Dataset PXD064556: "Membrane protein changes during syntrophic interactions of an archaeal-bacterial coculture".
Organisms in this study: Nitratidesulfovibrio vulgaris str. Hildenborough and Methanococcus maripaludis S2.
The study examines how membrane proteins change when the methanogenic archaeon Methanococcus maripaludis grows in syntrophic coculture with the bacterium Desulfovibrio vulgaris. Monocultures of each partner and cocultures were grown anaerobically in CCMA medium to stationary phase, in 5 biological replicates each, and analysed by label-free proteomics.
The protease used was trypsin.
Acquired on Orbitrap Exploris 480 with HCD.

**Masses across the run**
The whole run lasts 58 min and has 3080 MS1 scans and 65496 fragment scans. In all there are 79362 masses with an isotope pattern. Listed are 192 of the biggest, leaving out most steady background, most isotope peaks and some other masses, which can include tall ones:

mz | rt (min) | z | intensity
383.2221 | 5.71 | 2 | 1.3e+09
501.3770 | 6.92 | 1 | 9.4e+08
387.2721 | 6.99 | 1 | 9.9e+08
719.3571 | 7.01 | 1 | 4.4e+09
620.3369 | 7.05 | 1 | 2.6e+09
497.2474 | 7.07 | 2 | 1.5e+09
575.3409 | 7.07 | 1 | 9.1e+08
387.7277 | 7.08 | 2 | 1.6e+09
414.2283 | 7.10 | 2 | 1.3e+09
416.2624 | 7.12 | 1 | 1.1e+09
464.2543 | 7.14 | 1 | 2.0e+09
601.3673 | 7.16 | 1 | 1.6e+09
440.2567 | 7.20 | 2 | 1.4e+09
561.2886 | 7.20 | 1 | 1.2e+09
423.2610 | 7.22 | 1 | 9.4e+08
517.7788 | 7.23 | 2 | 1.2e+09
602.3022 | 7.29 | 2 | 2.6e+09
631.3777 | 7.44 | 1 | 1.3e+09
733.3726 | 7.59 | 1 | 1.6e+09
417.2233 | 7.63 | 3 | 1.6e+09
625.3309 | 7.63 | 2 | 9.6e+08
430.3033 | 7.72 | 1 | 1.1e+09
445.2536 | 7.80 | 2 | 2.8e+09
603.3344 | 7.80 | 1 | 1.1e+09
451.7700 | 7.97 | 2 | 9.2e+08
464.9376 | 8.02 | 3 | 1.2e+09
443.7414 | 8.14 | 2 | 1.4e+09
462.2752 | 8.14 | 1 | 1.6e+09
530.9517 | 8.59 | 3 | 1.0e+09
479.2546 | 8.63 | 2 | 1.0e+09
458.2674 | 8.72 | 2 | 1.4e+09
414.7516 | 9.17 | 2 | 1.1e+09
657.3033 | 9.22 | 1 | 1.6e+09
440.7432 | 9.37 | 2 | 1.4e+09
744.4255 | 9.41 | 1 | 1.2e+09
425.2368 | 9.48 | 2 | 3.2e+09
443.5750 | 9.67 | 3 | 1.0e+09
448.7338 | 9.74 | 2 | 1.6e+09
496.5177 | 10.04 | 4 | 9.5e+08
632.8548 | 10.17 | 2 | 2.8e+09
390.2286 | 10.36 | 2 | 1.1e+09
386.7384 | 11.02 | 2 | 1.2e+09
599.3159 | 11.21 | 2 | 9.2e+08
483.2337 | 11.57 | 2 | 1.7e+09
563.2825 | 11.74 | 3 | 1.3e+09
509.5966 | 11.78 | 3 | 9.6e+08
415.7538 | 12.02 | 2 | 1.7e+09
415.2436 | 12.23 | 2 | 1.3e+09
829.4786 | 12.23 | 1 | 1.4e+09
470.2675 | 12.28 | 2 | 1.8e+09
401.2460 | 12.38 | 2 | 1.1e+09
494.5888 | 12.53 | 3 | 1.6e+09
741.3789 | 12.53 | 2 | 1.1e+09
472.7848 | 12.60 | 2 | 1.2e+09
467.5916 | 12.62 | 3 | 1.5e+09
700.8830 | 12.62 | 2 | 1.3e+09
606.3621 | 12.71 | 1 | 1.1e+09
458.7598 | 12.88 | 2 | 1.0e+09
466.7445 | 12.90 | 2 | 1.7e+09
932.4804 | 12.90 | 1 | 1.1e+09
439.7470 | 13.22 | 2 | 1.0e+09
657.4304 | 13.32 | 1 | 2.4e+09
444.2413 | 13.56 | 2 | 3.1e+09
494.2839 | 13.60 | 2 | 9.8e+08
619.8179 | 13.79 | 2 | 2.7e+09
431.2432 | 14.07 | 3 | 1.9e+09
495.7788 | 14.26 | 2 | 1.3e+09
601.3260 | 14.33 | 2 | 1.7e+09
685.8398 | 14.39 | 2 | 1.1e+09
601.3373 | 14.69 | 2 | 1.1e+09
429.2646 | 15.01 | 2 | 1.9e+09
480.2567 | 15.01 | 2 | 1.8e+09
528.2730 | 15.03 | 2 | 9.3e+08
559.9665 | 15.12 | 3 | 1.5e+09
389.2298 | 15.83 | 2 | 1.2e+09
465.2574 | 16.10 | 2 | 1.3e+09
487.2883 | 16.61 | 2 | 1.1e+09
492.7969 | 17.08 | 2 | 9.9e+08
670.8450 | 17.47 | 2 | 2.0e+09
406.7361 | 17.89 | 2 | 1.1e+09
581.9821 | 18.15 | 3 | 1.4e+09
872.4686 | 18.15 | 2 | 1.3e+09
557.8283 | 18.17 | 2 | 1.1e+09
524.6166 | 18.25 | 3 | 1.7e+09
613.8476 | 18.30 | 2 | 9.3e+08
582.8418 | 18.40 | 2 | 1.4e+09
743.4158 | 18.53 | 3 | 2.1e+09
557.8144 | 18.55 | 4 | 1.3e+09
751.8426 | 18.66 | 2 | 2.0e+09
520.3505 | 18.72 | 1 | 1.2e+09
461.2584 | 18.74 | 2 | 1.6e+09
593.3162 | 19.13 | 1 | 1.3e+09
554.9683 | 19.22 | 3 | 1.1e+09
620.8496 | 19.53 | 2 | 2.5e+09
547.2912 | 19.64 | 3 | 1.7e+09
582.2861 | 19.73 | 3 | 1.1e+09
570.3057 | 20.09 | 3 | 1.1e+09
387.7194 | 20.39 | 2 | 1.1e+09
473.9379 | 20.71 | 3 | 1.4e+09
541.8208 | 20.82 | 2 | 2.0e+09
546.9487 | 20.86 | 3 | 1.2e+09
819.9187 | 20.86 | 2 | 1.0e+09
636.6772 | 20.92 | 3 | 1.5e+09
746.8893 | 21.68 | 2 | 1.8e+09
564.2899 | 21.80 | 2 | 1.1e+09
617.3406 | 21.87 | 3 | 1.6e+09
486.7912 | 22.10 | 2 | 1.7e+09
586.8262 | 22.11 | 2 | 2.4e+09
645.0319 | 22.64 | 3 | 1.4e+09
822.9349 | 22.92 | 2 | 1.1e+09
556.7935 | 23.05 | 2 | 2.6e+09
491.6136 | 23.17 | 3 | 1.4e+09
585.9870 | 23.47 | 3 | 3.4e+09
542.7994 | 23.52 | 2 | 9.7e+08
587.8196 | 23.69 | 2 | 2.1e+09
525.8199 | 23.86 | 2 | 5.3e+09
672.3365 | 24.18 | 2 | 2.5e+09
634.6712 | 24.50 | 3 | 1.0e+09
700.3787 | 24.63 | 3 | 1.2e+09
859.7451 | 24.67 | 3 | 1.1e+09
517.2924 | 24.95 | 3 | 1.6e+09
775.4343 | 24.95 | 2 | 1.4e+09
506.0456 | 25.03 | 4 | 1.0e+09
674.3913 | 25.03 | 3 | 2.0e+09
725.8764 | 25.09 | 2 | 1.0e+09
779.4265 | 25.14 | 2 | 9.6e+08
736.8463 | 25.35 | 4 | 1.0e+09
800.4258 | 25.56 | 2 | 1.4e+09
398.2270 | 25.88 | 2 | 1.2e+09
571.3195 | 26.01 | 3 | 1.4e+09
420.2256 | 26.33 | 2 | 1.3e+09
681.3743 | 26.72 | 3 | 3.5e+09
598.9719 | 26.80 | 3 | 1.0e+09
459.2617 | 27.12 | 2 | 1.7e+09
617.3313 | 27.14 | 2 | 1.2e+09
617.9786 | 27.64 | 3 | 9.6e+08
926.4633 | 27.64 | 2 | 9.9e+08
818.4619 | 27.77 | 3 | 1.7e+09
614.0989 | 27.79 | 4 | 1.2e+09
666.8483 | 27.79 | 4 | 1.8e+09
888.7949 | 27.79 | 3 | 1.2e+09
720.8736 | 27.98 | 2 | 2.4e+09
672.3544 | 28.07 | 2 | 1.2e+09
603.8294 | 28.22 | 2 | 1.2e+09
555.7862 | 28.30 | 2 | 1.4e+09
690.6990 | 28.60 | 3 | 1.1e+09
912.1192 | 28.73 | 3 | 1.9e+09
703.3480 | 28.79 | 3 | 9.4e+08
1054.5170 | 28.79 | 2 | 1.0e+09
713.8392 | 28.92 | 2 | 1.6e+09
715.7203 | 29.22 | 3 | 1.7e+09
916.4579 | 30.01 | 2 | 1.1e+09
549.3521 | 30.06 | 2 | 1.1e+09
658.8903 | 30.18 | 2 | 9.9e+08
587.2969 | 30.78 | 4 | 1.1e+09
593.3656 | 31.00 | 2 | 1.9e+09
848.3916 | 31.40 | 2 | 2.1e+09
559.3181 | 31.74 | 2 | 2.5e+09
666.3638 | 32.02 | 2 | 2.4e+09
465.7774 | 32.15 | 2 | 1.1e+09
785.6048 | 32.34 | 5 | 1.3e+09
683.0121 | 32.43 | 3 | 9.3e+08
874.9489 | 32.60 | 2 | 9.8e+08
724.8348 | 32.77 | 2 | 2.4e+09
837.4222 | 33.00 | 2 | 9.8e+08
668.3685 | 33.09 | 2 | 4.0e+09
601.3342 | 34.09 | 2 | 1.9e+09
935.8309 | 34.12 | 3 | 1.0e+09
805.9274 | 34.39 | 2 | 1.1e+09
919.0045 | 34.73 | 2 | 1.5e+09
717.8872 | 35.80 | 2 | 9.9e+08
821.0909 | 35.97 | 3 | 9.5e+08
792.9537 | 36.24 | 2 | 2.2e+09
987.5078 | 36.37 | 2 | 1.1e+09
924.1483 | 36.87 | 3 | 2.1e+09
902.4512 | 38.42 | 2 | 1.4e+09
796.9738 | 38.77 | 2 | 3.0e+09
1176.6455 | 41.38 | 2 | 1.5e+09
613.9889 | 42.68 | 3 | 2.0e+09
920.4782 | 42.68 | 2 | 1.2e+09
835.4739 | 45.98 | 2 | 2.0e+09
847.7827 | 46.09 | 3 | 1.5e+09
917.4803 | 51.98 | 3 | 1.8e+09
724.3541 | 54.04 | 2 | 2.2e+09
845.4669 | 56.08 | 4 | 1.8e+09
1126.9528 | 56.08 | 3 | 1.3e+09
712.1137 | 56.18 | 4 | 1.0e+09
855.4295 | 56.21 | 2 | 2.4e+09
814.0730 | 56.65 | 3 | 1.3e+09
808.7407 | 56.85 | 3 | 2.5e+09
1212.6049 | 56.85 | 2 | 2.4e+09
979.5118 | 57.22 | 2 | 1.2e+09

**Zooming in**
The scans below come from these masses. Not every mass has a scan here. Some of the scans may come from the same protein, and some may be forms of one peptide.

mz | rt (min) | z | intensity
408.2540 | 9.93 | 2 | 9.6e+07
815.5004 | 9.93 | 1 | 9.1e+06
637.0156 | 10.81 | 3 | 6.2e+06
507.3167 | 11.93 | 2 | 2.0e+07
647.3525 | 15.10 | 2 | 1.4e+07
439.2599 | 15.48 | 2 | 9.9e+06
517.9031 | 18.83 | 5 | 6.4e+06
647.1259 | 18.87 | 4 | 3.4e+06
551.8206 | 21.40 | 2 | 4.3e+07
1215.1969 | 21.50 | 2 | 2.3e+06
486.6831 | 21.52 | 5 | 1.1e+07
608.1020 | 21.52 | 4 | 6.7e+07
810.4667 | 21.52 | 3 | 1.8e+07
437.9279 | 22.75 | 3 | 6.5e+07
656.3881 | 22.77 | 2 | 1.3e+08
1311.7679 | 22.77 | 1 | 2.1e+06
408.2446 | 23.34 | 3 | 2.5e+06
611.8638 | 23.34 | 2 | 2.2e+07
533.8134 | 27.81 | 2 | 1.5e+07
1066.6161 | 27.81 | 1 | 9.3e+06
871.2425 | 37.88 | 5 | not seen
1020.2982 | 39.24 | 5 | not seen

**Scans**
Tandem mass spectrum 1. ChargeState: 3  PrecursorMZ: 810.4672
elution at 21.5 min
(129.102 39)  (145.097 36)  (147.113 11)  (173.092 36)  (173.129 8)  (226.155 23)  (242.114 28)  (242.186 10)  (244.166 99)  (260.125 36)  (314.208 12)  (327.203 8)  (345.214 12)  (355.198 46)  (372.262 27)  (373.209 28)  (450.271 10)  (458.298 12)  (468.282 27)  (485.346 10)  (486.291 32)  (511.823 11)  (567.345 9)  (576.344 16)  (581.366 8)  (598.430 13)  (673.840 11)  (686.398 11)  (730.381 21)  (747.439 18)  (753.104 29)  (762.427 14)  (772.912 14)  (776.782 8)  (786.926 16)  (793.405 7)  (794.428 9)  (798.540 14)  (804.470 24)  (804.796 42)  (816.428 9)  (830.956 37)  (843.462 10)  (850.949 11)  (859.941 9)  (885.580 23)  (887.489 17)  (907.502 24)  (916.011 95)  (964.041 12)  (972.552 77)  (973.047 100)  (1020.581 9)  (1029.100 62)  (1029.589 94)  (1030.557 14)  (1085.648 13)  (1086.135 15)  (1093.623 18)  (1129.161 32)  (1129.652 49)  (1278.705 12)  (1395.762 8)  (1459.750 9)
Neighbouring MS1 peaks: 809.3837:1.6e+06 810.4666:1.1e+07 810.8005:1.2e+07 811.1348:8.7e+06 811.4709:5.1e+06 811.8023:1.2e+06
Putative peptide: TASILIGIHKEDEHSSIIIKPK
Chance of being right: 99%
Other candidates: none found
Source protein: Uncharacterized protein (MMP0335, Q6M0D6)
Marked peaks: y1-H2O 129.102, a2 145.097, y1 147.113, b2 173.092, y2-H2O 226.155, b3-H2O 242.114, int IK 242.186, y2 244.166, b3 260.125, int SIL 314.208, a4 345.214, b4-H2O 355.198, y3 372.262, b4 373.209, a5 458.298, b5-H2O 468.282, y4 485.346, b5 486.291, y9 2+ 511.823, y10-H2O 2+ 567.345, y10 2+ 576.344, b6-H2O 581.366, y5 598.430, y20 3+ 753.104, y13 2+ 762.427, b14 2+ 772.912, y21 3+ 776.782, y7 798.540, precursor-H2O 3+ 804.470, precursor-NH3 3+ 804.796, b15 2+ 816.428, y14 2+ 830.956, b16 2+ 859.941, y8 885.580, y16-NH3 2+ 907.502, y16 2+ 916.011, y17-NH3 2+ 964.041, y17 2+ 972.552, y17 2+ isotope 973.047, y18-NH3 2+ 1020.581, y18 2+ 1029.100, b20 2+ 1093.623, y20 2+ 1129.161, b12 1278.705, y12 1395.762

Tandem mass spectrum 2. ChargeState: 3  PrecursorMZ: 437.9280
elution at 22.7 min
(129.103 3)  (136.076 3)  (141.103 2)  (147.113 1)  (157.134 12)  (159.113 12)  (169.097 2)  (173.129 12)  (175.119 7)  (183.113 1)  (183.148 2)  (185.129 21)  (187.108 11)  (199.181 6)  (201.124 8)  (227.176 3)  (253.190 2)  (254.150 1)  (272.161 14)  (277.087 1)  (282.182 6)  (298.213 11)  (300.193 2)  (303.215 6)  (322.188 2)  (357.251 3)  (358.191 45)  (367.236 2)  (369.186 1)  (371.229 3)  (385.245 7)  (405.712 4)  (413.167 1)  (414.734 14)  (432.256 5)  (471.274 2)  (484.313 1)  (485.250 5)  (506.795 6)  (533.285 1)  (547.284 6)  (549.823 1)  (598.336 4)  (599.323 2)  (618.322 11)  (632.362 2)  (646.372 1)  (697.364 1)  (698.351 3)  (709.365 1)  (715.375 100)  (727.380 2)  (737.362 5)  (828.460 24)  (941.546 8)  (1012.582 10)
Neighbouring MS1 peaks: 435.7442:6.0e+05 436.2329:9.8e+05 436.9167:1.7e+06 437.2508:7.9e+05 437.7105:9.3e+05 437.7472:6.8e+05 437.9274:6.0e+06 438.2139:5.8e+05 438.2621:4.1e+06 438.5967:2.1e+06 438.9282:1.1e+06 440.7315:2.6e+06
Putative peptide: VSIAILPADEKR
Chance of being right: 99%
Other candidates: none found
Source protein: Uncharacterized protein (MMP0335, Q6M0D6)
Marked peaks: int IA-CO 157.134, a2 159.113, b2-H2O 169.097, int SI-CO 173.129, y1 175.119, int SI-H2O 183.113, int IA 185.129, b2 187.108, int IL-CO 199.181, int SI 201.124, int IL 227.176, int SIA-H2O 254.150, int SIA 272.161, b3-H2O 282.182, int IAI 298.213, b3 300.193, y2 303.215, y6 2+ 358.191, b4 371.229, int SIAI 385.245, int PADE 413.167, y7 2+ 414.734, y3 432.256, y8 2+ 471.274, b5 484.313, y9 2+ 506.795, y4 547.284, y11-NH3 2+ 598.336, y5 618.322, y6-H2O 697.364, y6-NH3 698.351, y6 715.375, y7 828.460, y8 941.546, y9 1012.582

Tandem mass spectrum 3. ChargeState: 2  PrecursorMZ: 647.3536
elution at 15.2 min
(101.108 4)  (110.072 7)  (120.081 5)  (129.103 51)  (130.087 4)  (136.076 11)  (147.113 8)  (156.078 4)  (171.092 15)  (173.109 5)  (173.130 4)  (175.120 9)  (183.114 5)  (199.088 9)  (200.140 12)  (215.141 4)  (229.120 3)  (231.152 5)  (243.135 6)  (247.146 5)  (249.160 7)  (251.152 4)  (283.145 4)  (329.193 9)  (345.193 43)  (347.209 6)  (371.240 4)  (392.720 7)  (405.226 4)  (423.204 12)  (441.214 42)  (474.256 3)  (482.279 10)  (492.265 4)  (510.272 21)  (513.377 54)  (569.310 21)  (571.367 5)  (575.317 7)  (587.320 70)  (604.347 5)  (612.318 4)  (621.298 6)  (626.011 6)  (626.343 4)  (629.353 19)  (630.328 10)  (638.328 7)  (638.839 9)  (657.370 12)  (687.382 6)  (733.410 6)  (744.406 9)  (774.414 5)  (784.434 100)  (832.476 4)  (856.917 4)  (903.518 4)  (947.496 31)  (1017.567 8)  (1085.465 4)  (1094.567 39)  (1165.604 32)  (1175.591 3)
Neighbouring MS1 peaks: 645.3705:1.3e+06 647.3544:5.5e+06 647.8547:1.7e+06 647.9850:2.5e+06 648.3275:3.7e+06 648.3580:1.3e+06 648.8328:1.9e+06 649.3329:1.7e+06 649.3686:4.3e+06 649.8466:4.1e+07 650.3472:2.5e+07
Putative peptide: IYNAVTIEDKK
Chance of being right: 60%
Other candidates: none found
Source protein: ArsR family member (MMP0032, Q6M185), if the peptide is right
Marked peaks: K immonium 101.108, y1-H2O 129.103, y1-NH3 130.087, Y immonium 136.076, y1 147.113, a2 249.160, precursor-NH3 2+ 638.839, y6 733.410, y7 832.476, y8 903.518, y9 1017.567

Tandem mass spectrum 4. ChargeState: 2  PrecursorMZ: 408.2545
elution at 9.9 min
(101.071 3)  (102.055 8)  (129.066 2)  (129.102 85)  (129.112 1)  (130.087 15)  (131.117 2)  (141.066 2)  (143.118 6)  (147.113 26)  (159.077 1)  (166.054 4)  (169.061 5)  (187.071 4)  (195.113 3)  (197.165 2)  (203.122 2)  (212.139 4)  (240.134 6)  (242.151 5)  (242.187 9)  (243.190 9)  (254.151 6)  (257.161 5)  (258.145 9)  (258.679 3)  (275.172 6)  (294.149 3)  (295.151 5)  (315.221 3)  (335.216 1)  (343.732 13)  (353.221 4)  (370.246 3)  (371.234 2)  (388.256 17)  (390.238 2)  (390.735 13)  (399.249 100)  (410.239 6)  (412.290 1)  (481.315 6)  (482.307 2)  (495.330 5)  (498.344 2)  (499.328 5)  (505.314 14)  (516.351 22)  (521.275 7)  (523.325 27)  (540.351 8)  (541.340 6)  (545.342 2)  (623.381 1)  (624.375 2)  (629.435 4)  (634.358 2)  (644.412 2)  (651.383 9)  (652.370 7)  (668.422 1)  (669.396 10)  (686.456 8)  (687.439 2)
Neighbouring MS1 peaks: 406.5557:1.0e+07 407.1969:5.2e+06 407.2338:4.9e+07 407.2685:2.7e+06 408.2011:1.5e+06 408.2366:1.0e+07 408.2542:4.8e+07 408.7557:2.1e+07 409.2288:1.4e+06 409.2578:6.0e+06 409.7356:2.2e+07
Putative peptide: EGIKLQK
Chance of being right: 99%
Other candidates: none found
Source protein: Uncharacterized protein (MMP0335, Q6M0D6)
Marked peaks: Q immonium 101.071, a1 102.055, y1-H2O 129.102, y1-NH3 130.087, y1 147.113, a2 159.077, b2-H2O 169.061, b2 187.071, int LQ 242.151, int IK 242.187, y2-H2O 257.161, y2-NH3 258.145, y4 2+ 258.679, y2 275.172, y5 2+ 315.221, y6-NH3 2+ 335.216, y6 2+ 343.732, y3-H2O 370.246, y3 388.256, precursor-H2O 2+ 399.249, b4-H2O 410.239, int GIKL 412.290, y4-H2O 498.344, y4-NH3 499.328, y4 516.351, b5-H2O 523.325, b5 541.340, y5 629.435, b6-H2O 651.383, b6-NH3 652.370, b6 669.396, y6 686.456

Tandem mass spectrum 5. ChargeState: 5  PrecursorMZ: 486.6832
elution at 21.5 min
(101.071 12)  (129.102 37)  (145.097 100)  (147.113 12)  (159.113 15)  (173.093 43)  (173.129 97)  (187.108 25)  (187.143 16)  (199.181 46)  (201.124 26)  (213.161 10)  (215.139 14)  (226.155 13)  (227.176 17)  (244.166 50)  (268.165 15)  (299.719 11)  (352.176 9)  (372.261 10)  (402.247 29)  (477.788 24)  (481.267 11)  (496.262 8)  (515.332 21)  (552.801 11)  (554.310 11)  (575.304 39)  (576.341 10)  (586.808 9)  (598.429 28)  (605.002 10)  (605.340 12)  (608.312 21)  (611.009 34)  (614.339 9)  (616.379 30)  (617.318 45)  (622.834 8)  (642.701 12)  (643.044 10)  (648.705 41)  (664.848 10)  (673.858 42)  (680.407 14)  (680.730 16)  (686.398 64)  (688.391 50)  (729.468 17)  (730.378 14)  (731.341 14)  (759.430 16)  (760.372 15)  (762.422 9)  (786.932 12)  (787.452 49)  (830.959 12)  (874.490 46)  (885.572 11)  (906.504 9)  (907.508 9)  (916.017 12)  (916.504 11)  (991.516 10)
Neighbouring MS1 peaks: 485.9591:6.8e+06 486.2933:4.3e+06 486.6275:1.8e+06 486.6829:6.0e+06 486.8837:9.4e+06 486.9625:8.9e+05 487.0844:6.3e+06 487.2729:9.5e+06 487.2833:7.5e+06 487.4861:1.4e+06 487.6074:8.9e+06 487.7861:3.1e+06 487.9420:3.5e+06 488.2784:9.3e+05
Same neutral mass as scan 1, at another charge and at about the same time. Shared peaks include scan 1's y2, y3, y5, y8, y10 2+, y13 2+, y14 2+ and y16 2+.
Putative peptide: TASILIGIHKEDEHSSIIIKPK
Chance of being right: 98%
Other candidates: none found
Source protein: Uncharacterized protein (MMP0335, Q6M0D6)
Marked peaks: y1-H2O 129.102, a2 145.097, y1 147.113, b2 173.093, y2-H2O 226.155, y2 244.166, y5 2+ 299.719, y3 372.261, y14 3+ 554.310, y10 2+ 576.341, y5 598.429, y16 3+ 611.009, y17 3+ 648.705, y18 3+ 686.398, y13 2+ 762.422, y14 2+ 830.959, y8 885.572, y16-NH3 2+ 907.508, y16 2+ 916.017

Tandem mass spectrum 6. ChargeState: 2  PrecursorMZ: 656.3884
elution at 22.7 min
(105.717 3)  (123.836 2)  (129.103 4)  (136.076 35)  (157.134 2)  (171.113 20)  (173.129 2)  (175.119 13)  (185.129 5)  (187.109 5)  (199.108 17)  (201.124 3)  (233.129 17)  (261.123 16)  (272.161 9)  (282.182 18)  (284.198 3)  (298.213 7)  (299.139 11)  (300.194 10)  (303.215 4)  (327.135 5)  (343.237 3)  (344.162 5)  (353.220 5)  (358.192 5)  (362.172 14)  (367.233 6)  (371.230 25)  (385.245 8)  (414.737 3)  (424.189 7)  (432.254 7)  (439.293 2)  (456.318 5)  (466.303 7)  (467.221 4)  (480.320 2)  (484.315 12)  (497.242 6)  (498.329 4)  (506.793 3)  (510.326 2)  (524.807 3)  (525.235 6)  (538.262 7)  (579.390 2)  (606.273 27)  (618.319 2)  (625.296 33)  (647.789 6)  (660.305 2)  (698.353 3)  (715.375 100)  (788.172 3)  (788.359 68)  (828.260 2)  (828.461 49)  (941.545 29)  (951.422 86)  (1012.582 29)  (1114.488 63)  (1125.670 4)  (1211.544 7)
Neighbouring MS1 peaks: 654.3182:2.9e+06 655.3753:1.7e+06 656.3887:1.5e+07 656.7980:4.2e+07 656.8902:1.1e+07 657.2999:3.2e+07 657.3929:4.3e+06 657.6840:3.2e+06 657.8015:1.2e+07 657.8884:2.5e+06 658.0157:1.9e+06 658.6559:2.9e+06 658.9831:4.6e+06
Same neutral mass as scan 2, at another charge and at about the same time. Shared peaks include that scan's y5, y6, y6 2+, y7, y7 2+, y8, y9 and y9 2+.
Putative peptide: VSIAILPADEKR
Chance of being right: 99%
Other candidates: none found
Source protein: Uncharacterized protein (MMP0335, Q6M0D6)
Marked peaks: y1 175.119, b2 187.109, int SIA 272.161, b3-H2O 282.182, int IAI 298.213, b3 300.194, y2 303.215, a4 343.237, b4-H2O 353.220, y6 2+ 358.192, b4 371.230, int SIAI 385.245, y7 2+ 414.737, y3 432.254, a5 456.318, b5-H2O 466.303, b5 484.315, y9 2+ 506.793, b6-H2O 579.390, y5 618.319, y6-NH3 698.353, y6 715.375, y7 828.461, y8 941.545, y9 1012.582, y10 1125.670
Likely interfering peptide: TPYYYSAYER/2 at m/z 656.80, with b2 199.108, b3 362.172, b4 525.235, y4 538.262, y5 625.296, y6 788.359, y7 951.422, y8 1114.488, y9 1211.544

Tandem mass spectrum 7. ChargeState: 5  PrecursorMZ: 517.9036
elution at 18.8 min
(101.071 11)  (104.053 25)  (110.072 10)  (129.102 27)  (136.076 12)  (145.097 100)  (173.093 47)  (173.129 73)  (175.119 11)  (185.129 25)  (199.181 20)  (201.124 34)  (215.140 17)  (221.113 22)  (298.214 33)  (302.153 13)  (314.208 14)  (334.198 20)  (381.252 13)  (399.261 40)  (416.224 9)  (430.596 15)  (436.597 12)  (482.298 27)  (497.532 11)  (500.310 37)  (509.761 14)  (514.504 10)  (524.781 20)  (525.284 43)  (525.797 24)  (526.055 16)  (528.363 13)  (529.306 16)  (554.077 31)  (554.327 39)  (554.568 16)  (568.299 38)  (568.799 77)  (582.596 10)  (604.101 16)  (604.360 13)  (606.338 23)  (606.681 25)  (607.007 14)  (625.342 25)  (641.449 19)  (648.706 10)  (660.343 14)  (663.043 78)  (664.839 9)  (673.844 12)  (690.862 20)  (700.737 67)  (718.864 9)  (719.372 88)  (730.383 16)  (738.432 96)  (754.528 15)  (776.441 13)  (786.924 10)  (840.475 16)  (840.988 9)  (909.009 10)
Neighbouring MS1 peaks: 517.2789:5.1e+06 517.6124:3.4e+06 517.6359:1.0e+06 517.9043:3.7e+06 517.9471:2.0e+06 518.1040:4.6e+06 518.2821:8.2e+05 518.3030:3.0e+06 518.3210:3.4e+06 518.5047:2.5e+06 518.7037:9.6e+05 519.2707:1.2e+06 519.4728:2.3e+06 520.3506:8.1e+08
Compared with scan 1, this peptide measures about 156.10 Da heavier. The peaks in common include scan 1's b2. Moved by the same mass, divided by the ion's charge: scan 1's y3 to 528.363 (y4 here), y4 to 641.449 (y5 here), y5 to 754.528 (y6 here), y13 2+ to 840.475 (y14 2+ here), y14 2+ to 909.009 (y15 2+ here).
Putative peptide: TASILIGIHKEDEHSSIIIKPKR
Chance of being right: 99%
Other candidates: none found
Source protein: Uncharacterized protein (MMP0335, Q6M0D6)
Marked peaks: H immonium 110.072, a2 145.097, b2 173.093, y1 175.119, int SIL 314.208, y11 3+ 436.597, y4 528.363, y15 3+ 606.338, y5 641.449, y17 3+ 663.043, y18 3+ 700.737, y19 3+ 738.432, y6 754.528, y14 2+ 840.475, y15 2+ 909.009

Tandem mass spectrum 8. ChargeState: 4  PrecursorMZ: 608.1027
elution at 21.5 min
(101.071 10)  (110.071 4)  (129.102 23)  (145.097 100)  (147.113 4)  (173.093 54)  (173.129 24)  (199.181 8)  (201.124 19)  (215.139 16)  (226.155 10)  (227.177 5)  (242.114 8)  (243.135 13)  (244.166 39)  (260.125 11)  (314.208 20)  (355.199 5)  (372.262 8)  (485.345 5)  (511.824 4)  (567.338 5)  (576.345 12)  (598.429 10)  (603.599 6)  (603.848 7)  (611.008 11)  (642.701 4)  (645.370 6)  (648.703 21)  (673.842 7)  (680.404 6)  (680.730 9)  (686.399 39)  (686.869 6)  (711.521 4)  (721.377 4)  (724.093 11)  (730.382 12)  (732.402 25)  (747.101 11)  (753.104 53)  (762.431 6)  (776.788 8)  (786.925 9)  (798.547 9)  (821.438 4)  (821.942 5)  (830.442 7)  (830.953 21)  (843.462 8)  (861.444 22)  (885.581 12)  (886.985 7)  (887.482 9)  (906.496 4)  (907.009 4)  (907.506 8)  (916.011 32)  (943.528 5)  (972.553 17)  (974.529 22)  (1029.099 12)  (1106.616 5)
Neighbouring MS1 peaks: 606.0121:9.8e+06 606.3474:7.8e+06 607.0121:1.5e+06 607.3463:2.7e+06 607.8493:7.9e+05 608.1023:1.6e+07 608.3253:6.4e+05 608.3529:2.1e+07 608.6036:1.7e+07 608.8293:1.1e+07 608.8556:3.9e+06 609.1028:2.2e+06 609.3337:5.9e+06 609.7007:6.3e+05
The same neutral mass as scan 1, in a different charge state and at about the same time. Shared peaks include that scan's y10 2+, y13 2+, y14 2+, y16 2+, y17 2+, y18 2+, y20 3+ and y21 3+.
Putative peptide: TASILIGIHKEDEHSSIIIKPK
Chance of being right: 99%
Other candidates: none found
Source protein: Uncharacterized protein (MMP0335, Q6M0D6)
Marked peaks: H immonium 110.071, y1-H2O 129.102, a2 145.097, y1 147.113, b2 173.093, int SI-CO 173.129, int IL-CO 199.181, int SI 201.124, y2-H2O 226.155, int IL 227.177, b3-H2O 242.114, y2 244.166, b3 260.125, int SIL 314.208, b4-H2O 355.199, y3 372.262, y4 485.345, y9 2+ 511.824, y10-H2O 2+ 567.338, y10 2+ 576.345, y5 598.429, precursor-H2O 4+ 603.599, precursor-NH3 4+ 603.848, y16 3+ 611.008, y17 3+ 648.703, y18 3+ 686.399, y6 711.521, y19 3+ 724.093, y20 3+ 753.104, y13 2+ 762.431, y21 3+ 776.788, y7 798.547, y14 2+ 830.953, y8 885.581, y16-H2O 2+ 907.009, y16-H2O 2+ isotope 907.506, y16 2+ 916.011, y17 2+ 972.553, y18 2+ 1029.099
Likely interfering peptide: EILESTNALAR/2 at m/z 608.83, with b2 243.135, y6 645.370, y7 732.402, y8 861.444, y9 974.529

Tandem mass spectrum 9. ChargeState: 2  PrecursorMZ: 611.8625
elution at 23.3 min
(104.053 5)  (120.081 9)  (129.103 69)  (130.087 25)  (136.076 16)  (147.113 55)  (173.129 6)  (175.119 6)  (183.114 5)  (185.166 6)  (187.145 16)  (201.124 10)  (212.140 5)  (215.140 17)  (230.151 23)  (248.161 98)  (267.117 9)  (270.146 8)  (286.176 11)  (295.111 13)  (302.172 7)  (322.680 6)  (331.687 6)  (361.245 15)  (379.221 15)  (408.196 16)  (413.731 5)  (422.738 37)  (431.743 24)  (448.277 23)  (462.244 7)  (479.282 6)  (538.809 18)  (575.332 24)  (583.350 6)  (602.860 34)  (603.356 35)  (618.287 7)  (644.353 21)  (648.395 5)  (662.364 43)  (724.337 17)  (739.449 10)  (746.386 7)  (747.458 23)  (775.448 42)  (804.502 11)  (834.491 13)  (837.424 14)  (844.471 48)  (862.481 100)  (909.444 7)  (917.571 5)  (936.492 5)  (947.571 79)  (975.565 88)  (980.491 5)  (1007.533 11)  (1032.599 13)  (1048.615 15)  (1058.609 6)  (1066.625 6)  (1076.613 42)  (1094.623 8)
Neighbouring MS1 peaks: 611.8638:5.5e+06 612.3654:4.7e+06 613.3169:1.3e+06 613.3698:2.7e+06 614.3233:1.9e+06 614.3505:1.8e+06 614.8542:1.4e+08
Putative peptide: RAAYLSISITK
Chance of being right: 99%
Other candidates: none found
Source protein: Uncharacterized protein (MMP0335, Q6M0D6)
Marked peaks: y1-H2O 129.103, y1-NH3 130.087, Y immonium 136.076, y1 147.113, int LS-CO 173.129, int LS-H2O 183.114, int IT-CO 187.145, int LS 201.124, int IT 215.140, y2-H2O 230.151, y2 248.161, int SIT 302.172, b6-H2O 2+ 322.680, b6 2+ 331.687, y3 361.245, b7-H2O 2+ 379.221, b8-H2O 2+ 422.738, b8 2+ 431.743, y4 448.277, b4 462.244, b9-H2O 2+ 479.282, b10 2+ 538.809, b5 575.332, precursor-H2O 2+ 602.860, b6-H2O 644.353, y6 648.395, b6 662.364, a7 747.458, b7 775.448, a8 834.491, b8-H2O 844.471, b8 862.481, a9 947.571, b9 975.565, y10-H2O 1048.615, b10-H2O 1058.609, y10 1066.625, b10 1076.613

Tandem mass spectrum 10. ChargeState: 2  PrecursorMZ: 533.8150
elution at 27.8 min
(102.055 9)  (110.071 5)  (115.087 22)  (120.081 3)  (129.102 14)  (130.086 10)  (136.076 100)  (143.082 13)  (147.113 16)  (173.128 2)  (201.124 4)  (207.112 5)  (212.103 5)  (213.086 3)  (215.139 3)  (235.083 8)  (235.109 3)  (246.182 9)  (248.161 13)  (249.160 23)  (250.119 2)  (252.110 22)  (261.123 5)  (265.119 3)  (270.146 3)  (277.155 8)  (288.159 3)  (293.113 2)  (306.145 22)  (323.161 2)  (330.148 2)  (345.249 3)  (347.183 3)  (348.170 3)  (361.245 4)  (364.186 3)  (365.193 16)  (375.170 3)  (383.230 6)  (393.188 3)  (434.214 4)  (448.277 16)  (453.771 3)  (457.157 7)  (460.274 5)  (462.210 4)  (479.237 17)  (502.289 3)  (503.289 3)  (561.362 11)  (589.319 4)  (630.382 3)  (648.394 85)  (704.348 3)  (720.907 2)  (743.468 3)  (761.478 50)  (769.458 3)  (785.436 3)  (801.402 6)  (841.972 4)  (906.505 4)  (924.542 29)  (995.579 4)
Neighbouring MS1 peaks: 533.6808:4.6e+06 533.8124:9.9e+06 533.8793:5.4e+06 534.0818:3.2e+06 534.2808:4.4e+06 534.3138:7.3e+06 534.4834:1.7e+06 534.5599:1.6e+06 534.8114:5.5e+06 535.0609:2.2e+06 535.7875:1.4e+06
Relative to scan 9, the neutral mass is about 156.09 Da lighter. The peaks in common include that scan's y1, y2, y3, y4 and y6. Moved by the same mass: that scan's b4 to 306.145 (b3 here).
Putative peptide: AAYLSISITK
Chance of being right: 99%
Other candidates: none found
Source protein: Uncharacterized protein (MMP0335, Q6M0D6)
Marked peaks: a2 115.087, y1-H2O 129.102, y1-NH3 130.086, Y immonium 136.076, b2 143.082, y1 147.113, int LS-CO 173.128, int LS 201.124, int AY-CO 207.112, int IT 215.139, int AY 235.109, y2 248.161, int YL-CO 249.160, int YL 277.155, b3 306.145, y3 361.245, int YLS 364.186, y4 448.277, y8-H2O 2+ 453.771, y5 561.362, y6-H2O 630.382, y6 648.394, y7-H2O 743.468, y7 761.478, y8 924.542, y9 995.579
Likely interfering peptide: NHLNPNYELEKLREIPDEDVVK/5 at m/z 533.68, with y2 246.182, b2 252.110, y3 345.249, b3 365.193, y4 460.274, b4 479.237, y5 589.319, y6 704.348, y7 801.402

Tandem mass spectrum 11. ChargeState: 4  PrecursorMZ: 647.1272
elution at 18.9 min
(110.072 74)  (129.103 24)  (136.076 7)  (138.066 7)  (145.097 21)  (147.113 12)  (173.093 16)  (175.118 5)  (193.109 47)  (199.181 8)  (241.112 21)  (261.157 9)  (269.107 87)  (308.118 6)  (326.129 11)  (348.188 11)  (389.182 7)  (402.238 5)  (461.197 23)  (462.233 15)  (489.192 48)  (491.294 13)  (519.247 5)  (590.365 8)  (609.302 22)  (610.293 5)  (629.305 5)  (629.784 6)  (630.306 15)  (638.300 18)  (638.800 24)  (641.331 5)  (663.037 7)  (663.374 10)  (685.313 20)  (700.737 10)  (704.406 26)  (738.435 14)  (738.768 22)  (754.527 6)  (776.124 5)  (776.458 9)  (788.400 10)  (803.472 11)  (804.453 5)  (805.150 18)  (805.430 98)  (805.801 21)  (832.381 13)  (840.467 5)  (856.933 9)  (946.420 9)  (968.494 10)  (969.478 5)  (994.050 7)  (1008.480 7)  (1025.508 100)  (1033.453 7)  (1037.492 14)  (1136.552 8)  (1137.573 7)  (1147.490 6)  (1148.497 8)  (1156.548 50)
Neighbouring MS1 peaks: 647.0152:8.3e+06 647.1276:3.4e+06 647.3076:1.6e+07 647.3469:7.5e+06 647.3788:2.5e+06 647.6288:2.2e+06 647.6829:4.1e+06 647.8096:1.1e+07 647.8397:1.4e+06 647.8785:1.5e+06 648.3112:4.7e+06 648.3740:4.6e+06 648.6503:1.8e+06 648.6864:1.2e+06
Same neutral mass as scan 7, in a different charge state and at about the same time. The peaks in common include scan 7's b2, y1, y6, y14 2+, y17 3+, y18 3+ and y19 3+.
Putative peptide: TASILIGIHKEDEHSSIIIKPKR
Chance of being right: 90%
Other candidates: none found
Source protein: Uncharacterized protein (MMP0335, Q6M0D6)
Marked peaks: H immonium 110.072, a2 145.097, b2 173.093, y1 175.118, y17 3+ 663.037, y17 3+ isotope 663.374, y18 3+ 700.737, y19 3+ 738.435, y19 3+ isotope 738.768, y6 754.527, y20 3+ 776.124, y20 3+ isotope 776.458, b22 3+ 804.453, y21 3+ 805.150, y14 2+ 840.467, y17 2+ 994.050
Likely interfering peptide: HMGYPVFNSNK/2 at m/z 647.31, with y1 147.113, y2 261.157, b2 269.107, b3 326.129, y3 348.188, y4 462.233, b4 489.192, y5 609.302, b6 685.313, b7 832.381, b8 946.420, y9 1025.508, b9 1033.453, b10 1147.490, y10 1156.548

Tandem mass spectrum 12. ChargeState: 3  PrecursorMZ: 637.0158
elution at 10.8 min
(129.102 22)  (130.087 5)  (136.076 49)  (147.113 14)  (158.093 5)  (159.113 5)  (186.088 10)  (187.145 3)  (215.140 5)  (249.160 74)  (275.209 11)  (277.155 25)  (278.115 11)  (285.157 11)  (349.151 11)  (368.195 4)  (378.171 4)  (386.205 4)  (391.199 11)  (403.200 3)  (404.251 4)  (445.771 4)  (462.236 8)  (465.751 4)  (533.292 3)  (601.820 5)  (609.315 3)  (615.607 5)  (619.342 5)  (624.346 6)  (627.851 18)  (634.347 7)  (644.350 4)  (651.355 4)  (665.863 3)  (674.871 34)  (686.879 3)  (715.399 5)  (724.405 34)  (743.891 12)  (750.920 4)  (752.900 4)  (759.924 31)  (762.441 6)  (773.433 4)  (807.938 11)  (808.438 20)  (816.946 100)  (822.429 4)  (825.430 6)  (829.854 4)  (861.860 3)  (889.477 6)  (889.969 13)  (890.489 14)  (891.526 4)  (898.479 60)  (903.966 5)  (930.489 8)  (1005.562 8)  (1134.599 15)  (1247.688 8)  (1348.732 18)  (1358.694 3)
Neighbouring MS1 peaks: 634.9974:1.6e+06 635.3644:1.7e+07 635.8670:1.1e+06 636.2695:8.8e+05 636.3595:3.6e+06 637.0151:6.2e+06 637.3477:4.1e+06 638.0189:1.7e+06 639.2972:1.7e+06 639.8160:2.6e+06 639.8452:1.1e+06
Putative peptide: IYNAVTIEDKKTEEKK
Chance of being right: 99%
Other candidates: none found
Source protein: ArsR family member (MMP0032, Q6M185)
Marked peaks: y1-H2O 129.102, y1-NH3 130.087, Y immonium 136.076, y1 147.113, int NA-CO 158.093, int NA 186.088, int TI-CO 187.145, int TI 215.140, a2 249.160, y2 275.209, b2 277.155, int YN 278.115, int NAV 285.157, int YNA 349.151, int NAVT 386.205, b3 391.199, y3 404.251, y7 2+ 445.771, b4 462.236, y4 533.292, y10 2+ 624.346, y5 634.347, y11-H2O 2+ 665.863, y11 2+ 674.871, y12-H2O 2+ 715.399, y12 2+ 724.405, y13-H2O 2+ 750.920, y13 2+ 759.924, y6 762.441, y14-H2O 2+ 807.938, y14-NH3 2+ 808.438, y14 2+ 816.946, y15-H2O 2+ 889.477, y15-NH3 2+ 889.969, y15 2+ 898.479, y8 1005.562, y9 1134.599, y10 1247.688, y11 1348.732

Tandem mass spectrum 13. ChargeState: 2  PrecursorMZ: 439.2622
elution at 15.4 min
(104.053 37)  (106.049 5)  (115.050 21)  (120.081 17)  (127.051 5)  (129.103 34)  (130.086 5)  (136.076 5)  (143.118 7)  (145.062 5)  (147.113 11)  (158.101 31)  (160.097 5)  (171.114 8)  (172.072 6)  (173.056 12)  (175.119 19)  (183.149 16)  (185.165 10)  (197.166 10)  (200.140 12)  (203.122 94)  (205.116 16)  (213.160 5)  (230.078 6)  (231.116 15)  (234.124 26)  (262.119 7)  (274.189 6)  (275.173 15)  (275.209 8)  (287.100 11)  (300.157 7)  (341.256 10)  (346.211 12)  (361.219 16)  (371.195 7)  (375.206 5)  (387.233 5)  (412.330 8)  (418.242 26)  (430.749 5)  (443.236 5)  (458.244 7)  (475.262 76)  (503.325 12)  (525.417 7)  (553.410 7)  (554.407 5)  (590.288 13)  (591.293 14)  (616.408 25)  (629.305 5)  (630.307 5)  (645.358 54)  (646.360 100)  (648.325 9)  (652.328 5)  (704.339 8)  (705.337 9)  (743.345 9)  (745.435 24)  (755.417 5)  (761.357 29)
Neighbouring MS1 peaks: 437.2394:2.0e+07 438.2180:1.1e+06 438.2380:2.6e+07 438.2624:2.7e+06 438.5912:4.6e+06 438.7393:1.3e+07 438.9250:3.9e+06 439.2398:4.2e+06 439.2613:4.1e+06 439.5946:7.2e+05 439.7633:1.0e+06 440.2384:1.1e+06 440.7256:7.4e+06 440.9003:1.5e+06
Putative peptide: NFLIDKK
Chance of being right: 45%
Other candidates: NFIIDKK, probability 45%
The sequence fits with Ile and with Leu.
Source protein: DNA double-strand break repair protein Mre11 (mre11, P62131)
Marked peaks, assuming the first: F immonium 120.081, y1-H2O 129.103, y1-NH3 130.086, y1 147.113, a2 234.124, b2 262.119, y2 275.209, b3 375.206, precursor-NH3 2+ 430.749, y4 503.325, y5 616.408
Likely interfering peptide: KVLVIGGGDGGSVR/3 at m/z 438.59, with y1 175.119, y2 274.189, b3 341.256, y3 361.219, y4 418.242, y5 475.262, b5 553.410, y8 704.339, y9 761.357

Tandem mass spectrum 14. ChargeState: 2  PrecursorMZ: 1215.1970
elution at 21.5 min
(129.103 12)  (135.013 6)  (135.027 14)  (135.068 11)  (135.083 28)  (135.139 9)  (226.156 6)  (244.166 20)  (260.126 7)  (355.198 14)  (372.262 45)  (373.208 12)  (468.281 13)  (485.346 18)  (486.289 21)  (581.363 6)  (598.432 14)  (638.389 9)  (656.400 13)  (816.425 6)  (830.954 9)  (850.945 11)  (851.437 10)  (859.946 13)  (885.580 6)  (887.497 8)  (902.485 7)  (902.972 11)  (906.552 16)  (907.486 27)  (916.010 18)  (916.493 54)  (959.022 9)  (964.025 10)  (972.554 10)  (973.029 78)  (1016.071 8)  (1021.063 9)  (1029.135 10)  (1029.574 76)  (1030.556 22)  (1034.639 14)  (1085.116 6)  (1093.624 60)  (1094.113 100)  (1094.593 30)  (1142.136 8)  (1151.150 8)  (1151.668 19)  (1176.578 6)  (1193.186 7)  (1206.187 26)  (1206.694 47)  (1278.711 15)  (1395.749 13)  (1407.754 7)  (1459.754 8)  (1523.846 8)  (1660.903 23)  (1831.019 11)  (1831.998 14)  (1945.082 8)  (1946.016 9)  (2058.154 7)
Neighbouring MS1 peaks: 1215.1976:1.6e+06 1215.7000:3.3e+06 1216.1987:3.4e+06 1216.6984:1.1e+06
The same neutral mass as scan 5, at another charge and at about the same time. The peaks in common include that scan's y2, y3, y5, y8, y14 2+ and y16 2+.
Putative peptide: TASILIGIHKEDEHSSIIIKPK
Chance of being right: 99%
Other candidates: none found
Source protein: Uncharacterized protein (MMP0335, Q6M0D6)
Marked peaks: y1-H2O 129.103, y2-H2O 226.156, y2 244.166, b3 260.126, b4-H2O 355.198, y3 372.262, b4 373.208, b5-H2O 468.281, y4 485.346, b5 486.289, b6-H2O 581.363, y5 598.432, b7-H2O 638.389, b7 656.400, b15 2+ 816.425, y14 2+ 830.954, b16-H2O 2+ 850.945, b16-NH3 2+ 851.437, b16 2+ 859.946, y8 885.580, y15 2+ 887.497, b9 906.552, b17-H2O 2+ 907.486, y16 2+ 916.010, b17 2+ 916.493, b18-H2O 2+ 964.025, y17 2+ 972.554, b18 2+ 973.029, b19-NH3 2+ 1021.063, b19 2+ 1029.574, b10 1034.639, b20-NH3 2+ 1085.116, b20 2+ 1093.624, b21 2+ 1142.136, y10 1151.668, precursor-H2O 2+ 1206.187, precursor-NH3 2+ 1206.694, b12 1278.711, y12 1395.749, b13 1407.754, y13 1523.846, y14 1660.903, y16 1831.019, b19 2058.154

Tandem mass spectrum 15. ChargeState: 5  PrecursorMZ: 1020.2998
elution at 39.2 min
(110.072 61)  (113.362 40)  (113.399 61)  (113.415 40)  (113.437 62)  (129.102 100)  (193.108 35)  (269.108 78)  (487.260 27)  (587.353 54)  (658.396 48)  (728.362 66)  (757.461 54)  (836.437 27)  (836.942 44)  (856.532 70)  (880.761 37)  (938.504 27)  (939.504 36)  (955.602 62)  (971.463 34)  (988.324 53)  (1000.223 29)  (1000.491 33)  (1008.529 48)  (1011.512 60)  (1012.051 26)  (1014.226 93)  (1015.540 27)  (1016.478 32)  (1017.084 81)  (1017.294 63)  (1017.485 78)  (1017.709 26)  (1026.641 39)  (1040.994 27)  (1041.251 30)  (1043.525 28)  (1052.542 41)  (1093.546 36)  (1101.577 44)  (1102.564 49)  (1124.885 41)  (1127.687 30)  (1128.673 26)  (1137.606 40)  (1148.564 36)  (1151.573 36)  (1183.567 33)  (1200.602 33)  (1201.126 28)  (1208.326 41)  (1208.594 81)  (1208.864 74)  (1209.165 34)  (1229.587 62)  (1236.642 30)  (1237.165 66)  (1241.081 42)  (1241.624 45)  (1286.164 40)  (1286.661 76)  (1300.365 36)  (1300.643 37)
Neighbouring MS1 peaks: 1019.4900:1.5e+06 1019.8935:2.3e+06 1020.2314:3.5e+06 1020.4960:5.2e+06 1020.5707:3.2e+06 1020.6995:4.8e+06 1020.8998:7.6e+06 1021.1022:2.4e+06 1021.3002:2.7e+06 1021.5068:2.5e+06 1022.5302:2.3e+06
Putative peptide: no peptide assigned

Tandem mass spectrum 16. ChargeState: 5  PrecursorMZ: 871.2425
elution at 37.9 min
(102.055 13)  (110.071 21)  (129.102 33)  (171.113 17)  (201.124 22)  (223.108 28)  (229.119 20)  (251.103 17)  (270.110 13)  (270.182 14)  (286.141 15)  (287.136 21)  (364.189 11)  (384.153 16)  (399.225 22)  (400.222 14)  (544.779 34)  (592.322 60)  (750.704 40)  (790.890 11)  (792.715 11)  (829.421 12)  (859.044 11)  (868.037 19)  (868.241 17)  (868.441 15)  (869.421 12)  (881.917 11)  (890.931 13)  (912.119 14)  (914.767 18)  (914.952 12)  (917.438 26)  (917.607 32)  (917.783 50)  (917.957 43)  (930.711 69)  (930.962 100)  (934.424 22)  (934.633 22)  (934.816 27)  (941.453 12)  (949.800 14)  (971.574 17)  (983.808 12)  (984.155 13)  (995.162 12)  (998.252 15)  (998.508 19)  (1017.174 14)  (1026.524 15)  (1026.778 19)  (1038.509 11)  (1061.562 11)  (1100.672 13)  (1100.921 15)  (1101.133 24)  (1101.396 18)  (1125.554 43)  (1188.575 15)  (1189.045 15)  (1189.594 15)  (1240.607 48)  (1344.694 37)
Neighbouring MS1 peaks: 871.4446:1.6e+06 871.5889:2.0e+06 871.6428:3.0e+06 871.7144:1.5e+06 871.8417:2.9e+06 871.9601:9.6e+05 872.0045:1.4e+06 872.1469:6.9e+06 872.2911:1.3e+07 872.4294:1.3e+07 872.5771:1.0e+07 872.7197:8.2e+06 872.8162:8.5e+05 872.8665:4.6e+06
Putative peptide: unknown

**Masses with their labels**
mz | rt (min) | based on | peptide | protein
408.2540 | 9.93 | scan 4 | EGIKLQK | Uncharacterized protein (Q6M0D6)
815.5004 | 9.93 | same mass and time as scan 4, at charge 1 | EGIKLQK | Uncharacterized protein (Q6M0D6)
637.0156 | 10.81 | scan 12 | IYNAVTIEDKKTEEKK | ArsR family member (Q6M185)
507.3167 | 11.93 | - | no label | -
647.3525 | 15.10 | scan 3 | IYNAVTIEDKK (uncertain) | ArsR family member (Q6M185), if the peptide is right
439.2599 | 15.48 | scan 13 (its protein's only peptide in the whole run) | NFLIDKK (I or L uncertain) | mre11 (rests on one peptide)
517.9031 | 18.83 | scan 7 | TASILIGIHKEDEHSSIIIKPKR | Uncharacterized protein (Q6M0D6)
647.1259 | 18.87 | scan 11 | TASILIGIHKEDEHSSIIIKPKR | Uncharacterized protein (Q6M0D6)
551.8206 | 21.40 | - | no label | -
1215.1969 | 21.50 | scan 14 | TASILIGIHKEDEHSSIIIKPK | Uncharacterized protein (Q6M0D6)
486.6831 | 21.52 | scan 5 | TASILIGIHKEDEHSSIIIKPK | Uncharacterized protein (Q6M0D6)
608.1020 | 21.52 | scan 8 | TASILIGIHKEDEHSSIIIKPK | Uncharacterized protein (Q6M0D6)
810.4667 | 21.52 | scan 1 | TASILIGIHKEDEHSSIIIKPK | Uncharacterized protein (Q6M0D6)
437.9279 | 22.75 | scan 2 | VSIAILPADEKR | Uncharacterized protein (Q6M0D6)
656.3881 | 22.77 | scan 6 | VSIAILPADEKR | Uncharacterized protein (Q6M0D6)
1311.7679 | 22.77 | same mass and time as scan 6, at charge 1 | VSIAILPADEKR | Uncharacterized protein (Q6M0D6)
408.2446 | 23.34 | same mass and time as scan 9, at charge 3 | RAAYLSISITK | Uncharacterized protein (Q6M0D6)
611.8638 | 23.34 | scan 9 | RAAYLSISITK | Uncharacterized protein (Q6M0D6)
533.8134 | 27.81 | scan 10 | AAYLSISITK | Uncharacterized protein (Q6M0D6)
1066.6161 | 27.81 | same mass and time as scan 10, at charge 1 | AAYLSISITK | Uncharacterized protein (Q6M0D6)
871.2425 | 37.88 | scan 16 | no label | -
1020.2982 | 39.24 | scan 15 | no label | -

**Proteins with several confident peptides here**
- Scans 1, 2, 4, 5, 6, 7, 8, 9, 10, 11 and 14: 6 peptides of Uncharacterized protein (MMP0335, Q6M0D6). These scans cover residues 66-72 and 86-130 of its 137 residues.